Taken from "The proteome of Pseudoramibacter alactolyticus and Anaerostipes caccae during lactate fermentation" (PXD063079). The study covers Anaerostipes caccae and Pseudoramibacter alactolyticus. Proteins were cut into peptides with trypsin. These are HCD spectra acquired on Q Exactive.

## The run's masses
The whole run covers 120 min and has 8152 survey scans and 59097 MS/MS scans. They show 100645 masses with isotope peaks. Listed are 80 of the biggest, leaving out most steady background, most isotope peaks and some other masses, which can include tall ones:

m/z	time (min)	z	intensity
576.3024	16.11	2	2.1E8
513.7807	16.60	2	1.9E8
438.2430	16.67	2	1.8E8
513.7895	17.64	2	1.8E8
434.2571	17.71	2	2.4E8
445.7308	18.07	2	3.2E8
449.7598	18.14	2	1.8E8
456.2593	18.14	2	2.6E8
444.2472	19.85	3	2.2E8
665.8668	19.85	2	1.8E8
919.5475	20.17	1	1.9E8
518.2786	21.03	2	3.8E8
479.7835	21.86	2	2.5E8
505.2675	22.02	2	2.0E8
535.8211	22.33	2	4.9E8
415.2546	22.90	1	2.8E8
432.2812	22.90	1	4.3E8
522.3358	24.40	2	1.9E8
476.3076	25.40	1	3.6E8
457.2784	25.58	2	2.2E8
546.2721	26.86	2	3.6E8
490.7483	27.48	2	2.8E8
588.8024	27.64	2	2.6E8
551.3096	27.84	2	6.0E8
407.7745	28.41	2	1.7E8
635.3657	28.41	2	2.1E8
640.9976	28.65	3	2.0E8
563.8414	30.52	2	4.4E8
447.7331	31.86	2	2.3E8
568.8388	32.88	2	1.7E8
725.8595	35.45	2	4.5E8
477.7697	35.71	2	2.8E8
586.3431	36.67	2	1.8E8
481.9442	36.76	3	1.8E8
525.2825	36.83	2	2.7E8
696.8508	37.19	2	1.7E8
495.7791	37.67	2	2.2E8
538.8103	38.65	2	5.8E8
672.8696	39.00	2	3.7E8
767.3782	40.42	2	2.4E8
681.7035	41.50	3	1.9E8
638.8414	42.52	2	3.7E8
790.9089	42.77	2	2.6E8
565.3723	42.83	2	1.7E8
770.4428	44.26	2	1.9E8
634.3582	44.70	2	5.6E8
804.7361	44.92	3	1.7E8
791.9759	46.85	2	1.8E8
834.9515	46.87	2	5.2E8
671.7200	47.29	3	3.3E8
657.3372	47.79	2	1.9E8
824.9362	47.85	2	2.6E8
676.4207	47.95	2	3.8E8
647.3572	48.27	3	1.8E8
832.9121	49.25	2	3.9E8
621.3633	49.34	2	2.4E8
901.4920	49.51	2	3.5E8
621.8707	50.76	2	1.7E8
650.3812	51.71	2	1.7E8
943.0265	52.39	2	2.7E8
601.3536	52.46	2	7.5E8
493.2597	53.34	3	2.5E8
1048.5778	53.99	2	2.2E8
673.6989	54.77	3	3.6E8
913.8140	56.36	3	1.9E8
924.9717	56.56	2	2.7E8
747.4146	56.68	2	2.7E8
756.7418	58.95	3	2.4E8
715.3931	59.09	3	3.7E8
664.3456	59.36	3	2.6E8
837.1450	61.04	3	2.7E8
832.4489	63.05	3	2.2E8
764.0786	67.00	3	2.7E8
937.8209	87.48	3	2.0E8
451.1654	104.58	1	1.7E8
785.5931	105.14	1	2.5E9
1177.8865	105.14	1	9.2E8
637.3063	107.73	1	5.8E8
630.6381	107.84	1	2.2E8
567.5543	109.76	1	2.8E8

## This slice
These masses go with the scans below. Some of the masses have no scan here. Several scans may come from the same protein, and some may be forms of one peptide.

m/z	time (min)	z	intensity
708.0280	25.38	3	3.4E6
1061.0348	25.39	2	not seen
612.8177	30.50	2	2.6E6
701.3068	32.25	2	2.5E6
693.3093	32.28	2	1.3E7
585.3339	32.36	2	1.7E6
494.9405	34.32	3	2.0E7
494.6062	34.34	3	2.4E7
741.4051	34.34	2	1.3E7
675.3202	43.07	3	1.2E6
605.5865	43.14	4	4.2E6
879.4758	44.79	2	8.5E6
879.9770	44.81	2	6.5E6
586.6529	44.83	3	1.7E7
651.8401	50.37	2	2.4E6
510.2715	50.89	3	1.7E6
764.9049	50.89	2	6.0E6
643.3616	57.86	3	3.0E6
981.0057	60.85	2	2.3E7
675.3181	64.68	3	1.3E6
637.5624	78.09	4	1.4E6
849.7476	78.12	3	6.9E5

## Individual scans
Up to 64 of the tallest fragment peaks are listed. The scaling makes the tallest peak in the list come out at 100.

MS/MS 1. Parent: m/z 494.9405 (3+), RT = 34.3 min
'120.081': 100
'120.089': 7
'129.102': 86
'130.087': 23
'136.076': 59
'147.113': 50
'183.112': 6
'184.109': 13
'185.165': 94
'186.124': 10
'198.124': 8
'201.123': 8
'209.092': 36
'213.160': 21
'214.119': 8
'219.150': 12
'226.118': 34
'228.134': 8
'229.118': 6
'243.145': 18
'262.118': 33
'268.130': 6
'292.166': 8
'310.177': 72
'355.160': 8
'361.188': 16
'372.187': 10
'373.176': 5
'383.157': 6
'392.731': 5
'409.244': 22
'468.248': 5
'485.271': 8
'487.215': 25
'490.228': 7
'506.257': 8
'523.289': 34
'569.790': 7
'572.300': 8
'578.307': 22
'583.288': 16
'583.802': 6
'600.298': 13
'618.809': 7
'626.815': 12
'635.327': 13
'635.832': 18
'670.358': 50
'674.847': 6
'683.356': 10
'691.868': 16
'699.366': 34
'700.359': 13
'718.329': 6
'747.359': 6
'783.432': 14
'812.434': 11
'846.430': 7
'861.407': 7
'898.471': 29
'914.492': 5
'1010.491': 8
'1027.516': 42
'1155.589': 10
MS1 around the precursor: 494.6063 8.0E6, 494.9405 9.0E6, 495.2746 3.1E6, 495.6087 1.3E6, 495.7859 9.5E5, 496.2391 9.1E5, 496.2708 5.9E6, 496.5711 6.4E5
Putative peptide: VLNKEDIFNVYK as its M+1 isotope, probability 99%
Ions assigned:
imm F 120.081
y1-18 129.102
y1-17 130.087
imm Y 136.076
y1 147.113
a2 185.165
internal-NV-28 186.124
internal-DI-28 201.123
b2 213.160
internal-NV 214.119
b4-18^2 219.150
internal-LN 228.134
internal-DI 229.118
internal-NK 243.145
internal-FN 262.118
y2-18 292.166
y2 310.177
internal-FNV 361.188
internal-NKE 372.187
y3 409.244
internal-LNKE 485.271
internal-NKED 487.215
internal-DIFN 490.228
y4-17 506.257
y4 523.289
y9-17^2 569.790
y9^2 578.307
y10-17^2 626.815
y10^2 635.327
y10^2+i 635.832
y5 670.358
y11-17^2 683.356
y11^2 691.868
b6 699.366
y6 783.432
y7 898.471
y8-17 1010.491
y8 1027.516

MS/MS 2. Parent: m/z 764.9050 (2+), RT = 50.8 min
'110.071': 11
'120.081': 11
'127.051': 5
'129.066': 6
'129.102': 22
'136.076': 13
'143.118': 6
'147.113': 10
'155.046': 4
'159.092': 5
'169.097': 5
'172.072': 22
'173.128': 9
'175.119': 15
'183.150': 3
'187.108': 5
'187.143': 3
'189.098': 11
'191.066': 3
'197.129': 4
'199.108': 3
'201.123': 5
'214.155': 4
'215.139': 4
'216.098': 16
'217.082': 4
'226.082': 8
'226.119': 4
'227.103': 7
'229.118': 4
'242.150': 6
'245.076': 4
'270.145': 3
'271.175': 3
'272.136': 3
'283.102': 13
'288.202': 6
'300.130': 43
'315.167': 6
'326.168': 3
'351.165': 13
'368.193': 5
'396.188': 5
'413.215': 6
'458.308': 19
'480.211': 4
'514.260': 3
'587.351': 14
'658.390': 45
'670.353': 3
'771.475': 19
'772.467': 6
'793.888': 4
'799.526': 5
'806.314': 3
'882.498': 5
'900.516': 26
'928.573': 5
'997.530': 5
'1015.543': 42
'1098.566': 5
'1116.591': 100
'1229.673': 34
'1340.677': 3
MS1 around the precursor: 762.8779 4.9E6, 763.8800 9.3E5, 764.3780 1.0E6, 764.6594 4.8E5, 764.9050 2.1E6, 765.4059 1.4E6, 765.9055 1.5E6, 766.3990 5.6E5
Putative peptide: GNQLTDEIAEGLLR, probability 99%
Ions assigned:
b2-17 155.046
b2 172.072
y1 175.119
internal-LT-28 187.143
internal-LT-18 197.129
internal-QL-28 214.155
internal-LT 215.139
internal-TD 217.082
internal-QL 242.150
internal-DE 245.076
y2-17 271.175
a3 272.136
b3-17 283.102
y2 288.202
b3 300.130
b4-17 396.188
b4 413.215
y4 458.308
b5 514.260
y5 587.351
y6 658.390
y7 771.475
y8-18 882.498
y8 900.516
y9-18 997.530
y9 1015.543
y10 1116.591
y11 1229.673

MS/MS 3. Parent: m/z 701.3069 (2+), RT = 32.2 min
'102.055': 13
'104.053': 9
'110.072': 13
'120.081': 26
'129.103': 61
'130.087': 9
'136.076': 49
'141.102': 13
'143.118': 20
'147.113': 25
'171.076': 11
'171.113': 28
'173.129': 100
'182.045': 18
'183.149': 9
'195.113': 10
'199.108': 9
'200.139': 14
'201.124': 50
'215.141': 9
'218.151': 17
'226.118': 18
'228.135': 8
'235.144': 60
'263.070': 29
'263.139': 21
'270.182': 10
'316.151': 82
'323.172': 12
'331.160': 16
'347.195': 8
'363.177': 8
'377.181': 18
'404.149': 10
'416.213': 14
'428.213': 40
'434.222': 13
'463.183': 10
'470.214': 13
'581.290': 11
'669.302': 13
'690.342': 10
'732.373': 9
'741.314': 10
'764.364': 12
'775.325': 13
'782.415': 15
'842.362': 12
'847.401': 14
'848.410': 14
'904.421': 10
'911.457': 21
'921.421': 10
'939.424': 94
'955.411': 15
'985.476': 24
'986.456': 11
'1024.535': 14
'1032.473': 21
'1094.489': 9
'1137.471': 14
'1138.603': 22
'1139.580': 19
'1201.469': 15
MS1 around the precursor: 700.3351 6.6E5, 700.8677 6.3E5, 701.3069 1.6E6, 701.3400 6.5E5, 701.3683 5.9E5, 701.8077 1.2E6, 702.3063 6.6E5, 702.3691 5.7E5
Putative peptide: SLDM(ox)PTC(cam)FSEAK, probability 99%
Ions assigned:
imm E 102.055
imm M 104.053
imm F 120.081
y1-18 129.103
y1-17 130.087
y1 147.113
a2 173.129
y2-18 200.139
b2 201.124
y2 218.151
b3 316.151
y3 347.195
y4-18 416.213
y4 434.222
b4 463.183
y8^2 470.214
y5 581.290
prec-64^2 669.302
y6 741.314
y7 842.362
y8-18 921.421
y8 939.424
y10 1201.469

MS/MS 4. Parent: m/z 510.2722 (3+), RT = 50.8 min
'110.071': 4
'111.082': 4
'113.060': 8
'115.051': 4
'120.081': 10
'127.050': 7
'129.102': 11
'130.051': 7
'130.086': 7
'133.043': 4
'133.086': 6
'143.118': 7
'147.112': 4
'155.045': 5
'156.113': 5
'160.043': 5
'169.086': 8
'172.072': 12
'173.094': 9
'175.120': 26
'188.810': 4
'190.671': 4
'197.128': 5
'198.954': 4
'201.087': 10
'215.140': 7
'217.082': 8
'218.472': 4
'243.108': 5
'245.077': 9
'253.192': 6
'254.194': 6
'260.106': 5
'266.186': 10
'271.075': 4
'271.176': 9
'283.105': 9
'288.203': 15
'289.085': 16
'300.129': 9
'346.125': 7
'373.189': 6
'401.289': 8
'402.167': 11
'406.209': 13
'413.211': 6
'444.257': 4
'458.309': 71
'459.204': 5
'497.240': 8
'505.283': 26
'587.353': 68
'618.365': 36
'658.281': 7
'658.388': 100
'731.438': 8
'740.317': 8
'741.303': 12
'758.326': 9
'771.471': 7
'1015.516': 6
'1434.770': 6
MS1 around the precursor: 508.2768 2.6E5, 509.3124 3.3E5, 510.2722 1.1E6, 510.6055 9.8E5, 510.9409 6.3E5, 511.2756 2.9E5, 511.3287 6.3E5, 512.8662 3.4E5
The same neutral mass as scan 2, at another charge and at about the same time. Recurring here: that scan's b3, b4, y1, y2, y4, y5, y6 and y7.
Putative peptide: GNQLTDEIAEGLLR, probability 99%
Ions assigned:
b2-17 155.045
b2 172.072
internal-AE-28 173.094
y1 175.120
internal-LT-18 197.128
internal-AE 201.087
internal-LT 215.140
internal-TD 217.082
internal-NQ 243.108
internal-DE 245.077
y2-17 271.176
b3-17 283.105
y2 288.203
b3 300.129
internal-TDE 346.125
y3 401.289
b4 413.211
y4 458.309
b5-17 497.240
y5 587.353
y6 658.388
b7-18 740.317
b7-17 741.303
b7 758.326
y7 771.471

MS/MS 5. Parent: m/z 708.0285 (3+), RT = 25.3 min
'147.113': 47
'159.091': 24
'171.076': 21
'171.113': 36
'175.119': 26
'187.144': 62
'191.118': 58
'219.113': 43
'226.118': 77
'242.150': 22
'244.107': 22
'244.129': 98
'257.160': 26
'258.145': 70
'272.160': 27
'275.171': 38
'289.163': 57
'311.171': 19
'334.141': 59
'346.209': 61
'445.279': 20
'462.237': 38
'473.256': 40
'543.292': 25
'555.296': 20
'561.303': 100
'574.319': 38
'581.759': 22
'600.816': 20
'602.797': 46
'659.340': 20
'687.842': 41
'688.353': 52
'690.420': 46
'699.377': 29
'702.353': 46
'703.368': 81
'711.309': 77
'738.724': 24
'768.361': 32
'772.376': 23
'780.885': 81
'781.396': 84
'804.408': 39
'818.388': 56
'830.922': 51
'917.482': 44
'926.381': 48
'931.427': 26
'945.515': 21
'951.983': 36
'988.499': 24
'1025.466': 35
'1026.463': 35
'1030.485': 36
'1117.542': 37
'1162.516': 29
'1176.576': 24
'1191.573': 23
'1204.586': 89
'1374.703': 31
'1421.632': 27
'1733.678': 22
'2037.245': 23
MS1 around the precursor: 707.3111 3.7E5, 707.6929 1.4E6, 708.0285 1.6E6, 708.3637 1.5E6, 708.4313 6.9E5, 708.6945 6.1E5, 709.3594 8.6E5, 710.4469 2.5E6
Putative peptide: FADKVWGISGDNKEEVAQK as its M+1 isotope, probability 99%
Ions assigned:
y1 147.113
imm W 159.091
internal-GI 171.113
a2 191.118
b2 219.113
internal-WG 244.107
internal-DK 244.129
y2-18 257.160
y2-17 258.145
y2 275.171
b3 334.141
y3 346.209
y4 445.279
b4 462.237
y8^2 473.256
b5-18 543.292
b5 561.303
y5 574.319
y11^2 602.797
y12^2 659.340
y13^2 687.842
y6 703.368
y14-17^2 772.376
y14^2 780.885
b7 804.408
b8 917.482
y8 945.515
y17^2 951.983
y10 1117.542
b11 1176.576
y11 1204.586
y13 1374.703

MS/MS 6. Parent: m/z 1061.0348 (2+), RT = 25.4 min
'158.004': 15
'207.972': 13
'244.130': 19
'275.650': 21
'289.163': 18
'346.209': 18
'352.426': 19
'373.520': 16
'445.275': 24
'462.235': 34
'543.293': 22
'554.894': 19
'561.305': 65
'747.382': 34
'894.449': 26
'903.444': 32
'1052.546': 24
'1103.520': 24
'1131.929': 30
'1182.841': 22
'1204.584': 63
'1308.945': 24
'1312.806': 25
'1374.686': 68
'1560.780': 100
Putative peptide: FADKVWGISGDNKEEVAQK, probability 90%
Ions assigned:
internal-DK 244.130
y3 346.209
y4 445.275
b4 462.235
b5-18 543.293
b5 561.305
b6 747.382
y11 1204.584
y13 1374.686
y14 1560.780

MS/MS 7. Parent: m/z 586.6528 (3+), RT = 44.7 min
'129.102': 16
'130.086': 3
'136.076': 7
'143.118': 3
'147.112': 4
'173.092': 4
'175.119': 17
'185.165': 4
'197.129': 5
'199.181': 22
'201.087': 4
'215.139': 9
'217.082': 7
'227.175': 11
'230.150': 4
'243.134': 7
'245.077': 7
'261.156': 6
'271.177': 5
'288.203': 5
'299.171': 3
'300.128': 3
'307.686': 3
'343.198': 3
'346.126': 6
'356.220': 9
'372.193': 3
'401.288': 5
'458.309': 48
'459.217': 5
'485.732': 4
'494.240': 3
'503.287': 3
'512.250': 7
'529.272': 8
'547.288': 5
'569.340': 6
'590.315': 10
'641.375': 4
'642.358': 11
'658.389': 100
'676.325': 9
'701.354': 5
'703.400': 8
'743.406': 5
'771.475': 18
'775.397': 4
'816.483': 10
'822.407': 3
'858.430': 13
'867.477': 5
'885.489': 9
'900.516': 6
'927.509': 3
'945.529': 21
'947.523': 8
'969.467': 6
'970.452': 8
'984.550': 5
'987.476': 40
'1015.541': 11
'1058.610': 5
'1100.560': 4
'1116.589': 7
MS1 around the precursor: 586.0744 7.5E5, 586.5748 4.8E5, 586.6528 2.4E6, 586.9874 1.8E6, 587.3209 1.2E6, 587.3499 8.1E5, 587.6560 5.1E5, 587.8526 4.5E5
Against scan 2, the neutral mass is about 229.14 Da heavier. Shared peaks include scan 2's y1, y2, y4, y6, y7, y8, y9 and y10. Moved by the same mass: scan 2's b3 to 529.272 (b5 here), b4 to 642.358 (b6 here), b5 to 743.406 (b7 here).
Putative peptide: TKGNQLTDEIAEGLLR, probability 95%
Ions assigned:
internal-AE-28 173.092
y1 175.119
internal-LT-18 197.129
internal-LL-28 199.181
internal-AE 201.087
internal-LT 215.139
internal-TD 217.082
internal-LL 227.175
b2 230.150
internal-EI 243.134
internal-DE 245.077
y2-17 271.177
y2 288.203
internal-GNQ 300.128
internal-QLT 343.198
internal-TDE 346.126
y3 401.288
y4 458.309
b9-17^2 485.732
b9^2 494.240
b5-17 512.250
b5 529.272
y5-18 569.340
b6 642.358
y6 658.389
b7 743.406
y7 771.475
b8 858.430
y8 900.516
b9-18 969.467
b9-17 970.452
b9 987.476
y9 1015.541
b10 1100.560
y10 1116.589

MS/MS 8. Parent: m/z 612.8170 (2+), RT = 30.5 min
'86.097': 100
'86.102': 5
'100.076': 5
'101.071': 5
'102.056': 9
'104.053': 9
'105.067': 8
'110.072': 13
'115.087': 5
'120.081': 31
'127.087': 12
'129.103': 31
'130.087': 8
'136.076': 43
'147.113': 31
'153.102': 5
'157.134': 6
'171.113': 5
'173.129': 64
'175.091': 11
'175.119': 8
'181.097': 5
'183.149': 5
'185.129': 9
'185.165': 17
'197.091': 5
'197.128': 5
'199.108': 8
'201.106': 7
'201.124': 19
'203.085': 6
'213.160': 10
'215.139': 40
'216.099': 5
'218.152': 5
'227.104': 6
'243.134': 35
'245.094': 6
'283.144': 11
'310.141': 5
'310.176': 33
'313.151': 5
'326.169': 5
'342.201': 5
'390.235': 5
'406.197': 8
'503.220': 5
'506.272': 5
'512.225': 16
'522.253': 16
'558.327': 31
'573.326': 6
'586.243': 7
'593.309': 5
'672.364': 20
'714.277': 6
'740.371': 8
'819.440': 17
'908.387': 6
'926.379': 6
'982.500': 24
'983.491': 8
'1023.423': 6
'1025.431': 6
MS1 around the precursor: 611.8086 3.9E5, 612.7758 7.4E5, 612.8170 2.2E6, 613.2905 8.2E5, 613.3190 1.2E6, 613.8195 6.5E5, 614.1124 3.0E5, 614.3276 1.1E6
Putative peptide: LEYFNPAGSVK, probability 99%
Ions assigned:
imm L/I 86.097
imm E 102.056
imm F 120.081
y1-18 129.103
y1-17 130.087
imm Y 136.076
y1 147.113
a2 215.139
internal-AGS 216.099
b2 243.134
internal-PAGS 313.151
y4 390.235
b3 406.197
y6 558.327
y7 672.364
y8 819.440
y9 982.500

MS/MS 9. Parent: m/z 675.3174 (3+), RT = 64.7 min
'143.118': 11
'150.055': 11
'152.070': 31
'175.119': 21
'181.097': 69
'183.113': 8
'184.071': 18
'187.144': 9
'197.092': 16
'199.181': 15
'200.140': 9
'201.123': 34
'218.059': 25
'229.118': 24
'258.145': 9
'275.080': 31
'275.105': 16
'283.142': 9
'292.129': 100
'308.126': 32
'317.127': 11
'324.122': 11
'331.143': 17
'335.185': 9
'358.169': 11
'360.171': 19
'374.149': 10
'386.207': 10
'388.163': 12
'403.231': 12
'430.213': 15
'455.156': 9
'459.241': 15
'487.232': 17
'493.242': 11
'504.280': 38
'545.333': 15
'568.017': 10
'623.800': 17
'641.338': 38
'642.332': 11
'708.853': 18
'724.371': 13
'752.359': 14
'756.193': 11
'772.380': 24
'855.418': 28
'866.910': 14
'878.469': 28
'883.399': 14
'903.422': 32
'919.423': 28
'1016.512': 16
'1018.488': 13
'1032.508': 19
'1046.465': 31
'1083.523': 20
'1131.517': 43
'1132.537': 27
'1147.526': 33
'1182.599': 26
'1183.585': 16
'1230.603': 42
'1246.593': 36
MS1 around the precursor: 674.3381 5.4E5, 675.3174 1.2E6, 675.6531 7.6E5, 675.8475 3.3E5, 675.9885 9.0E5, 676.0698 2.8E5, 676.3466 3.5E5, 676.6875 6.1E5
Putative peptide: YQVGC(cam)GIVDIM(ox)MHTLDR, probability 95%
Ions assigned:
y1 175.119
internal-GC(cam)G 275.080
b2-17 275.105
b2 292.129
internal-VGC(cam) 317.127
internal-C(cam)GI 331.143
internal-VGC(cam)G 374.149
y3-17 386.207
internal-GC(cam)GI 388.163
y3 403.231
b4-18 430.213
y4 504.280
y10^2 623.800
y5 641.338
y12^2 708.853
y6 772.380
y7-64 855.418
y15^2 866.910
y8 1032.508
y9-64 1083.523
y9 1147.526
y10-64 1182.599
y10 1246.593

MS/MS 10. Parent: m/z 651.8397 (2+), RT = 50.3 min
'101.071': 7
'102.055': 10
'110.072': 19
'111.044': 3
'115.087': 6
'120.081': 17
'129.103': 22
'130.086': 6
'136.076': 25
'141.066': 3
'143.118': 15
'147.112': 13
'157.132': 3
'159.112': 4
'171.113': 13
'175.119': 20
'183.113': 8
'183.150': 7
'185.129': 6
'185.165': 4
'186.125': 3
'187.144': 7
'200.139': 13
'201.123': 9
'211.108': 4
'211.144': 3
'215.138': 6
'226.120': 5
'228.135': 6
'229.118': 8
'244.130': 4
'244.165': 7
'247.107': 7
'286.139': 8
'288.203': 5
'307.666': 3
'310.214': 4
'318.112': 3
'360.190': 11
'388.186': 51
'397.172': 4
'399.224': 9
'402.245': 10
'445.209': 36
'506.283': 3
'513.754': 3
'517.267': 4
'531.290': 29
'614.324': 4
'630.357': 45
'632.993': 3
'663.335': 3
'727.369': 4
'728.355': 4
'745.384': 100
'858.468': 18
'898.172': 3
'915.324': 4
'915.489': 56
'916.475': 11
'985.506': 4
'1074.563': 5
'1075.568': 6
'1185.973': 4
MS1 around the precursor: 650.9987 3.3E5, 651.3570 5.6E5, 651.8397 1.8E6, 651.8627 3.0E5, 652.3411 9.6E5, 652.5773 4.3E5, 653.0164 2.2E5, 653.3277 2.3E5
Putative peptide: (pyro)-QYLGLDVENIR, probability 99%
Ions assigned:
imm Q 101.071
imm E 102.055
imm Y 136.076
internal-LG-28 143.118
internal-LG 171.113
y1 175.119
internal-NI-28 200.139
internal-LD-28 201.123
internal-NI 228.135
internal-LD 229.118
a2 247.107
internal-GLD 286.139
y2 288.203
a3 360.190
b3 388.186
internal-LGLD 399.224
y3 402.245
b4 445.209
y4 531.290
y5 630.357
y6-18 727.369
y6-17 728.355
y6 745.384
y7 858.468
y8 915.489

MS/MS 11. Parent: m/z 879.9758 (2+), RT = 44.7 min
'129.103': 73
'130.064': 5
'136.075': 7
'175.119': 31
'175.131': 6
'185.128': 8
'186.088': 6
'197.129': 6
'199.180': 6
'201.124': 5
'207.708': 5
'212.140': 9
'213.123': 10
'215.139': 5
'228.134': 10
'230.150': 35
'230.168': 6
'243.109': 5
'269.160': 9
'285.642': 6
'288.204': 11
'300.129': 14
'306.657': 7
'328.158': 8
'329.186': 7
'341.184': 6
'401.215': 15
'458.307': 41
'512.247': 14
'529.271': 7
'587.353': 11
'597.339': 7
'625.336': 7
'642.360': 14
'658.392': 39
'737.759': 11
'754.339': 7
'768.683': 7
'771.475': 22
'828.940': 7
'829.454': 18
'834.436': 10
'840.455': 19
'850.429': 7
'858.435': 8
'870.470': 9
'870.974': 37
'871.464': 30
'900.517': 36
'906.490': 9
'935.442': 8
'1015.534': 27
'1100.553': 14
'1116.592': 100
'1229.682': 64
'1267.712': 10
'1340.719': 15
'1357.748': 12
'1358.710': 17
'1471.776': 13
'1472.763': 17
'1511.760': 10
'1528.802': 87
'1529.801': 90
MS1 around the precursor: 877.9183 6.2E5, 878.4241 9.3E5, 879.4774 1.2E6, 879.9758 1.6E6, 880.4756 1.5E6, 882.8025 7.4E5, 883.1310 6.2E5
Putative peptide: TKGNQLTDEIAEGLLR as its M+1 isotope, probability 99%
Ions assigned:
y1 175.119
internal-IA 185.128
internal-LT-18 197.129
b2-18 212.140
b2-17 213.123
internal-LT 215.139
b2 230.150
internal-NQ 243.109
b3-18 269.160
y2 288.204
internal-GNQ 300.129
b4 401.215
y4 458.307
b5-17 512.247
b5 529.271
y5 587.353
b6-17 625.336
b6 642.360
y6 658.392
y7 771.475
b8 858.435
prec-18^2 870.470
prec-18^2+i 870.974
y8 900.517
y9 1015.534
b10 1100.553
y10 1116.592
y11 1229.682
y12-17 1340.719
y12 1357.748
y13 1471.776
y14-17 1511.760
y14 1528.802
y14+i 1529.801

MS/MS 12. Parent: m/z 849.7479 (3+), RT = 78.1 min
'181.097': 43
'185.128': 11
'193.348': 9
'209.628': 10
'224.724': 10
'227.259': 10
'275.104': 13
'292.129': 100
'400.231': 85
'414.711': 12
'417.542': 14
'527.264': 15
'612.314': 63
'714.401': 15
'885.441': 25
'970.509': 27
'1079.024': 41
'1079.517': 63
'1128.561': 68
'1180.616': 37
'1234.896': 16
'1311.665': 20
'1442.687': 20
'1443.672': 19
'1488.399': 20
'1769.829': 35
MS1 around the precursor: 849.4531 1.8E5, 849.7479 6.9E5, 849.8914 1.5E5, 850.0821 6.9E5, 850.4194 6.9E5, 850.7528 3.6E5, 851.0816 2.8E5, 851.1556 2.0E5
Compared with scan 9, the neutral mass is about 523.29 Da heavier. Recurring here: that scan's b2. Moved by the same mass, divided by the ion's charge: that scan's y10^2 to 885.441 (y14^2 here), y12^2 to 970.509 (y16^2 here), y15^2 to 1128.561 (y19^2 here).
Putative peptide: YQVGC(cam)GIVDIMMHTLDRYFTK, probability 90%
Ions assigned:
b2-17 275.104
b2 292.129
y5 714.401
y14^2 885.441
y16^2 970.509
y18^2 1079.024
y18^2+i 1079.517
y19^2 1128.561
y9 1180.616
y10 1311.665
y11 1442.687

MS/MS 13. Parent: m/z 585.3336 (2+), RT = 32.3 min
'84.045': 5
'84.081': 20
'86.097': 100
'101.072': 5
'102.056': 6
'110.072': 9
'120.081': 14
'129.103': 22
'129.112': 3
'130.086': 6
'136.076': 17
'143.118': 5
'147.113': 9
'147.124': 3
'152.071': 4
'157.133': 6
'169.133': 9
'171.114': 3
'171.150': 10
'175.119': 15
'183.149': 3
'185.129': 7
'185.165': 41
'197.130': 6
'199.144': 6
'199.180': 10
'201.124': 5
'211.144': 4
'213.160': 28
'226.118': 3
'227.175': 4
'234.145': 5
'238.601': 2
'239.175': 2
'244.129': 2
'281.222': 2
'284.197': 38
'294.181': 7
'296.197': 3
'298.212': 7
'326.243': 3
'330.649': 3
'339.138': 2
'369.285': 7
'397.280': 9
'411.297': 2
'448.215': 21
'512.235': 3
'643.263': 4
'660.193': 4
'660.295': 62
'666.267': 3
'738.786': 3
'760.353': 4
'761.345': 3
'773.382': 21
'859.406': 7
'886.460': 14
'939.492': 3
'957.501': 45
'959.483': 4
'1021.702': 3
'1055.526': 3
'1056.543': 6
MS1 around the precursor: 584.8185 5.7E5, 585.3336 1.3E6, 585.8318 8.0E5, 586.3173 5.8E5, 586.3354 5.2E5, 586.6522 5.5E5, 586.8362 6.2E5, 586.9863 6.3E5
Putative peptide: IVALLPDTGDR, probability 99%
Ions assigned:
imm L/I 86.097
imm R 129.112
internal-VA-28 143.118
internal-AL-28 157.133
internal-VA 171.114
y1 175.119
internal-LP-28 183.149
internal-AL 185.129
a2 185.165
internal-LL-28 199.180
internal-LP 211.144
b2 213.160
internal-LL 227.175
b3 284.197
internal-ALL 298.212
y6^2 330.649
a4 369.285
b4 397.280
y4 448.215
y6-17 643.263
y6 660.295
y7 773.382
y8 886.460
y9-18 939.492
y9 957.501

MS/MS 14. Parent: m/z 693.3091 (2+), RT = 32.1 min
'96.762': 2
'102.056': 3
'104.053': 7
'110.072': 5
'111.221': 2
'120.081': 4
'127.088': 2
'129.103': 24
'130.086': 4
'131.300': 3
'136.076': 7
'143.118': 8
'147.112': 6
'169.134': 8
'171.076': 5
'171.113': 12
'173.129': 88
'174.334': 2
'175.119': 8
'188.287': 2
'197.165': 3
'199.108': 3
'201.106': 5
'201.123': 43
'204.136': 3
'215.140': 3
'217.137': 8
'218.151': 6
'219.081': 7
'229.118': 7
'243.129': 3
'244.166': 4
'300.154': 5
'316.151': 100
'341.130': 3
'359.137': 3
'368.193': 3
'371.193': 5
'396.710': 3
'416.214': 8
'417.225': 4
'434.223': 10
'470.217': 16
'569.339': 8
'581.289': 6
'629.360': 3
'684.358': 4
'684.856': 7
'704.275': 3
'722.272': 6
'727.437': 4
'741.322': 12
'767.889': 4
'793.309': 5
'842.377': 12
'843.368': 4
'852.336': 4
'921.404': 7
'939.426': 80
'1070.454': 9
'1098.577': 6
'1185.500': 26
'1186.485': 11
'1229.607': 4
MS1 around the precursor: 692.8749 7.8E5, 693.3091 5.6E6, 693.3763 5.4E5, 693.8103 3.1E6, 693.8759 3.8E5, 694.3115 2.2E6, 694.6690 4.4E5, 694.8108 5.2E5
Compared with scan 3, this peptide measures about 16.00 Da lighter. Recurring here: scan 3's y1, y2, y4, y5, y6, y7, y8 and y8^2.
Putative peptide: SLDMPTC(cam)FSEAK, probability 99%
Ions assigned:
imm E 102.056
imm M 104.053
imm F 120.081
y1-18 129.103
y1-17 130.086
y1 147.112
internal-PT-28 171.113
a2 173.129
internal-PT 199.108
b2 201.123
y2 218.151
internal-LD 229.118
b3 316.151
internal-PTC(cam)-18 341.130
internal-PTC(cam) 359.137
y4-18 416.214
y4 434.223
y8^2 470.217
y5 581.289
y6 741.322
y7 842.377
y8-18 921.404
y8 939.426
y9 1070.454
y10 1185.500

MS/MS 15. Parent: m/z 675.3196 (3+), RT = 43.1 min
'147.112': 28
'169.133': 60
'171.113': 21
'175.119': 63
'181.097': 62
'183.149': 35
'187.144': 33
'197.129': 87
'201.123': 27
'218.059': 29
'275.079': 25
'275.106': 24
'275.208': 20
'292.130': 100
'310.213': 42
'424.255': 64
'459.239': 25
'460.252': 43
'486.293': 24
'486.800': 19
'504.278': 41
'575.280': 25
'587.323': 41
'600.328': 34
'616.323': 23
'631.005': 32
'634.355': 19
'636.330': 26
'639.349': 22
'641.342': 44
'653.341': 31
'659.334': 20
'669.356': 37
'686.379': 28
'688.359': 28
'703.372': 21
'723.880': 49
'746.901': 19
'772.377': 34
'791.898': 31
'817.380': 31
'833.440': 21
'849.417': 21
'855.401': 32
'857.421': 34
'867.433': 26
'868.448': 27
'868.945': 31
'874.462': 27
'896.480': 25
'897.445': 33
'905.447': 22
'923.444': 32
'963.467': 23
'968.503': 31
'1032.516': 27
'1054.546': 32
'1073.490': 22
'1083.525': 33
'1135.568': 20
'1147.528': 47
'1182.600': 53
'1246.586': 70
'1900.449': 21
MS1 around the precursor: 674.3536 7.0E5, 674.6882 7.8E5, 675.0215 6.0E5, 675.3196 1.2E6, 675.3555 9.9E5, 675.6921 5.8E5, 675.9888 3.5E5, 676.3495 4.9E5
The same precursor as scan 9, but 22 min earlier. Shared peaks include scan 9's b2, y1, y4, y5, y6, y9 and y10.
Putative peptide: YQVGC(cam)GIVDIM(ox)MHTLDR, probability 98%
Ions assigned:
y1 175.119
internal-GC(cam)G 275.079
b2-17 275.106
b2 292.130
y4 504.278
y5 641.342
y6 772.377
y14^2 817.380
y8-64 968.503
y9-64 1083.525
y9 1147.528
y10-64 1182.600
y10 1246.586

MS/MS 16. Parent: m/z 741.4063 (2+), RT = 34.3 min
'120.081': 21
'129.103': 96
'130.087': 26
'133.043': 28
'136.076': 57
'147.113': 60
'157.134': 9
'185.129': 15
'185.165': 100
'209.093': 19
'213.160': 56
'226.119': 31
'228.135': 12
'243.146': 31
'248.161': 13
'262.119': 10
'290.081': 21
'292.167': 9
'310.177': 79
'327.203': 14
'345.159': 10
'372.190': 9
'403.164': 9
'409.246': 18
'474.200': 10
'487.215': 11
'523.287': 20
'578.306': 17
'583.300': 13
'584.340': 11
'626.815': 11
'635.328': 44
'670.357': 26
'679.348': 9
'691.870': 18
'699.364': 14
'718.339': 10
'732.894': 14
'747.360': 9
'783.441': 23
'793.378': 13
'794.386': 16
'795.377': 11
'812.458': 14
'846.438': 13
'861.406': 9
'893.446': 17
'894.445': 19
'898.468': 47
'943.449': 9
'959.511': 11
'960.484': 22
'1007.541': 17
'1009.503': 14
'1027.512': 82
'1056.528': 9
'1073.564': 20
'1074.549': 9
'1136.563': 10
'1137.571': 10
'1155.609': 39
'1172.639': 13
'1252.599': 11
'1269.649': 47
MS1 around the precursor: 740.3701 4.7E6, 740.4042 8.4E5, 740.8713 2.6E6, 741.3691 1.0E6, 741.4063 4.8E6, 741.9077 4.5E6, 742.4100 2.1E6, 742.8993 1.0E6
Putative peptide: VLNKEDIFNVYK, probability 99%
Ions assigned:
imm F 120.081
y1-18 129.103
y1-17 130.087
imm Y 136.076
y1 147.113
a2 185.165
b2 213.160
internal-LN 228.135
internal-NK 243.146
internal-FN 262.119
y2-18 292.167
y2 310.177
b3 327.203
internal-NKE 372.190
y3 409.246
internal-NKED 487.215
y4 523.287
y9^2 578.306
b5 584.340
y10-17^2 626.815
y10^2 635.328
y5 670.357
y11^2 691.870
b6 699.364
prec-17^2 732.894
y6 783.441
b7 812.458
y7 898.468
y8-18 1009.503
y8 1027.512
b9-17 1056.528
b9 1073.564
y9 1155.609
b10 1172.639
y10 1269.649

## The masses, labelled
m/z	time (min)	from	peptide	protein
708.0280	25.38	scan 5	FADKVWGISGDNKEEVAQK as its M+1 isotope	Alcohol dehydrogenase, iron-dependent (B0MDT5)
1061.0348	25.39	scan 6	FADKVWGISGDNKEEVAQK	Alcohol dehydrogenase, iron-dependent (B0MDT5)
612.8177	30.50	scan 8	LEYFNPAGSVK	cysK
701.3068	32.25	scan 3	SLDM(ox)PTC(cam)FSEAK	Alcohol dehydrogenase, iron-dependent (B0MDT5)
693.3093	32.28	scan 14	SLDMPTC(cam)FSEAK	Alcohol dehydrogenase, iron-dependent (B0MDT5)
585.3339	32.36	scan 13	IVALLPDTGDR	cysK
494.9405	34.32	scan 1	VLNKEDIFNVYK as its M+1 isotope	Alcohol dehydrogenase, iron-dependent (B0MDT5)
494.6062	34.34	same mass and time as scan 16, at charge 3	VLNKEDIFNVYK	Alcohol dehydrogenase, iron-dependent (B0MDT5)
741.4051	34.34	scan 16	VLNKEDIFNVYK	Alcohol dehydrogenase, iron-dependent (B0MDT5)
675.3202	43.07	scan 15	YQVGC(cam)GIVDIM(ox)MHTLDR	Alcohol dehydrogenase, iron-dependent (B0MDT5)
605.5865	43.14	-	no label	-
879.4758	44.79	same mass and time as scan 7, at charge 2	TKGNQLTDEIAEGLLR	Alcohol dehydrogenase, iron-dependent (B0MDT5)
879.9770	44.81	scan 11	TKGNQLTDEIAEGLLR as its M+1 isotope	Alcohol dehydrogenase, iron-dependent (B0MDT5)
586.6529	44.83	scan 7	TKGNQLTDEIAEGLLR	Alcohol dehydrogenase, iron-dependent (B0MDT5)
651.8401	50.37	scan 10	(pyro)-QYLGLDVENIR	Phosphoribosylformylglycinamidine synthase (B0MA60)
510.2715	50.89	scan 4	GNQLTDEIAEGLLR	Alcohol dehydrogenase, iron-dependent (B0MDT5)
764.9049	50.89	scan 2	GNQLTDEIAEGLLR	Alcohol dehydrogenase, iron-dependent (B0MDT5)
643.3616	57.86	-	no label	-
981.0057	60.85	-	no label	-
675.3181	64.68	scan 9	YQVGC(cam)GIVDIM(ox)MHTLDR	Alcohol dehydrogenase, iron-dependent (B0MDT5)
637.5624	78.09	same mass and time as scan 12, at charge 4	YQVGC(cam)GIVDIMMHTLDRYFTK	Alcohol dehydrogenase, iron-dependent (B0MDT5)
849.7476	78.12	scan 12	YQVGC(cam)GIVDIMMHTLDRYFTK	Alcohol dehydrogenase, iron-dependent (B0MDT5)

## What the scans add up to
- Scans 1, 2, 3, 4, 5, 6, 7, 9, 11, 12, 14, 15 and 16: 7 peptides of Alcohol dehydrogenase, iron-dependent (ANACAC_01728, B0MDT5, Anaerostipes caccae). These scans cover residues 190-226, 311-329, 340-351 and 381-392 of its 396 residues.
- Scans 8 and 13: 2 peptides of Cysteine synthase (cysK, E6MGQ2, Pseudoramibacter alactolyticus). These scans cover residues 37-47 and 291-301 of its 306 residues.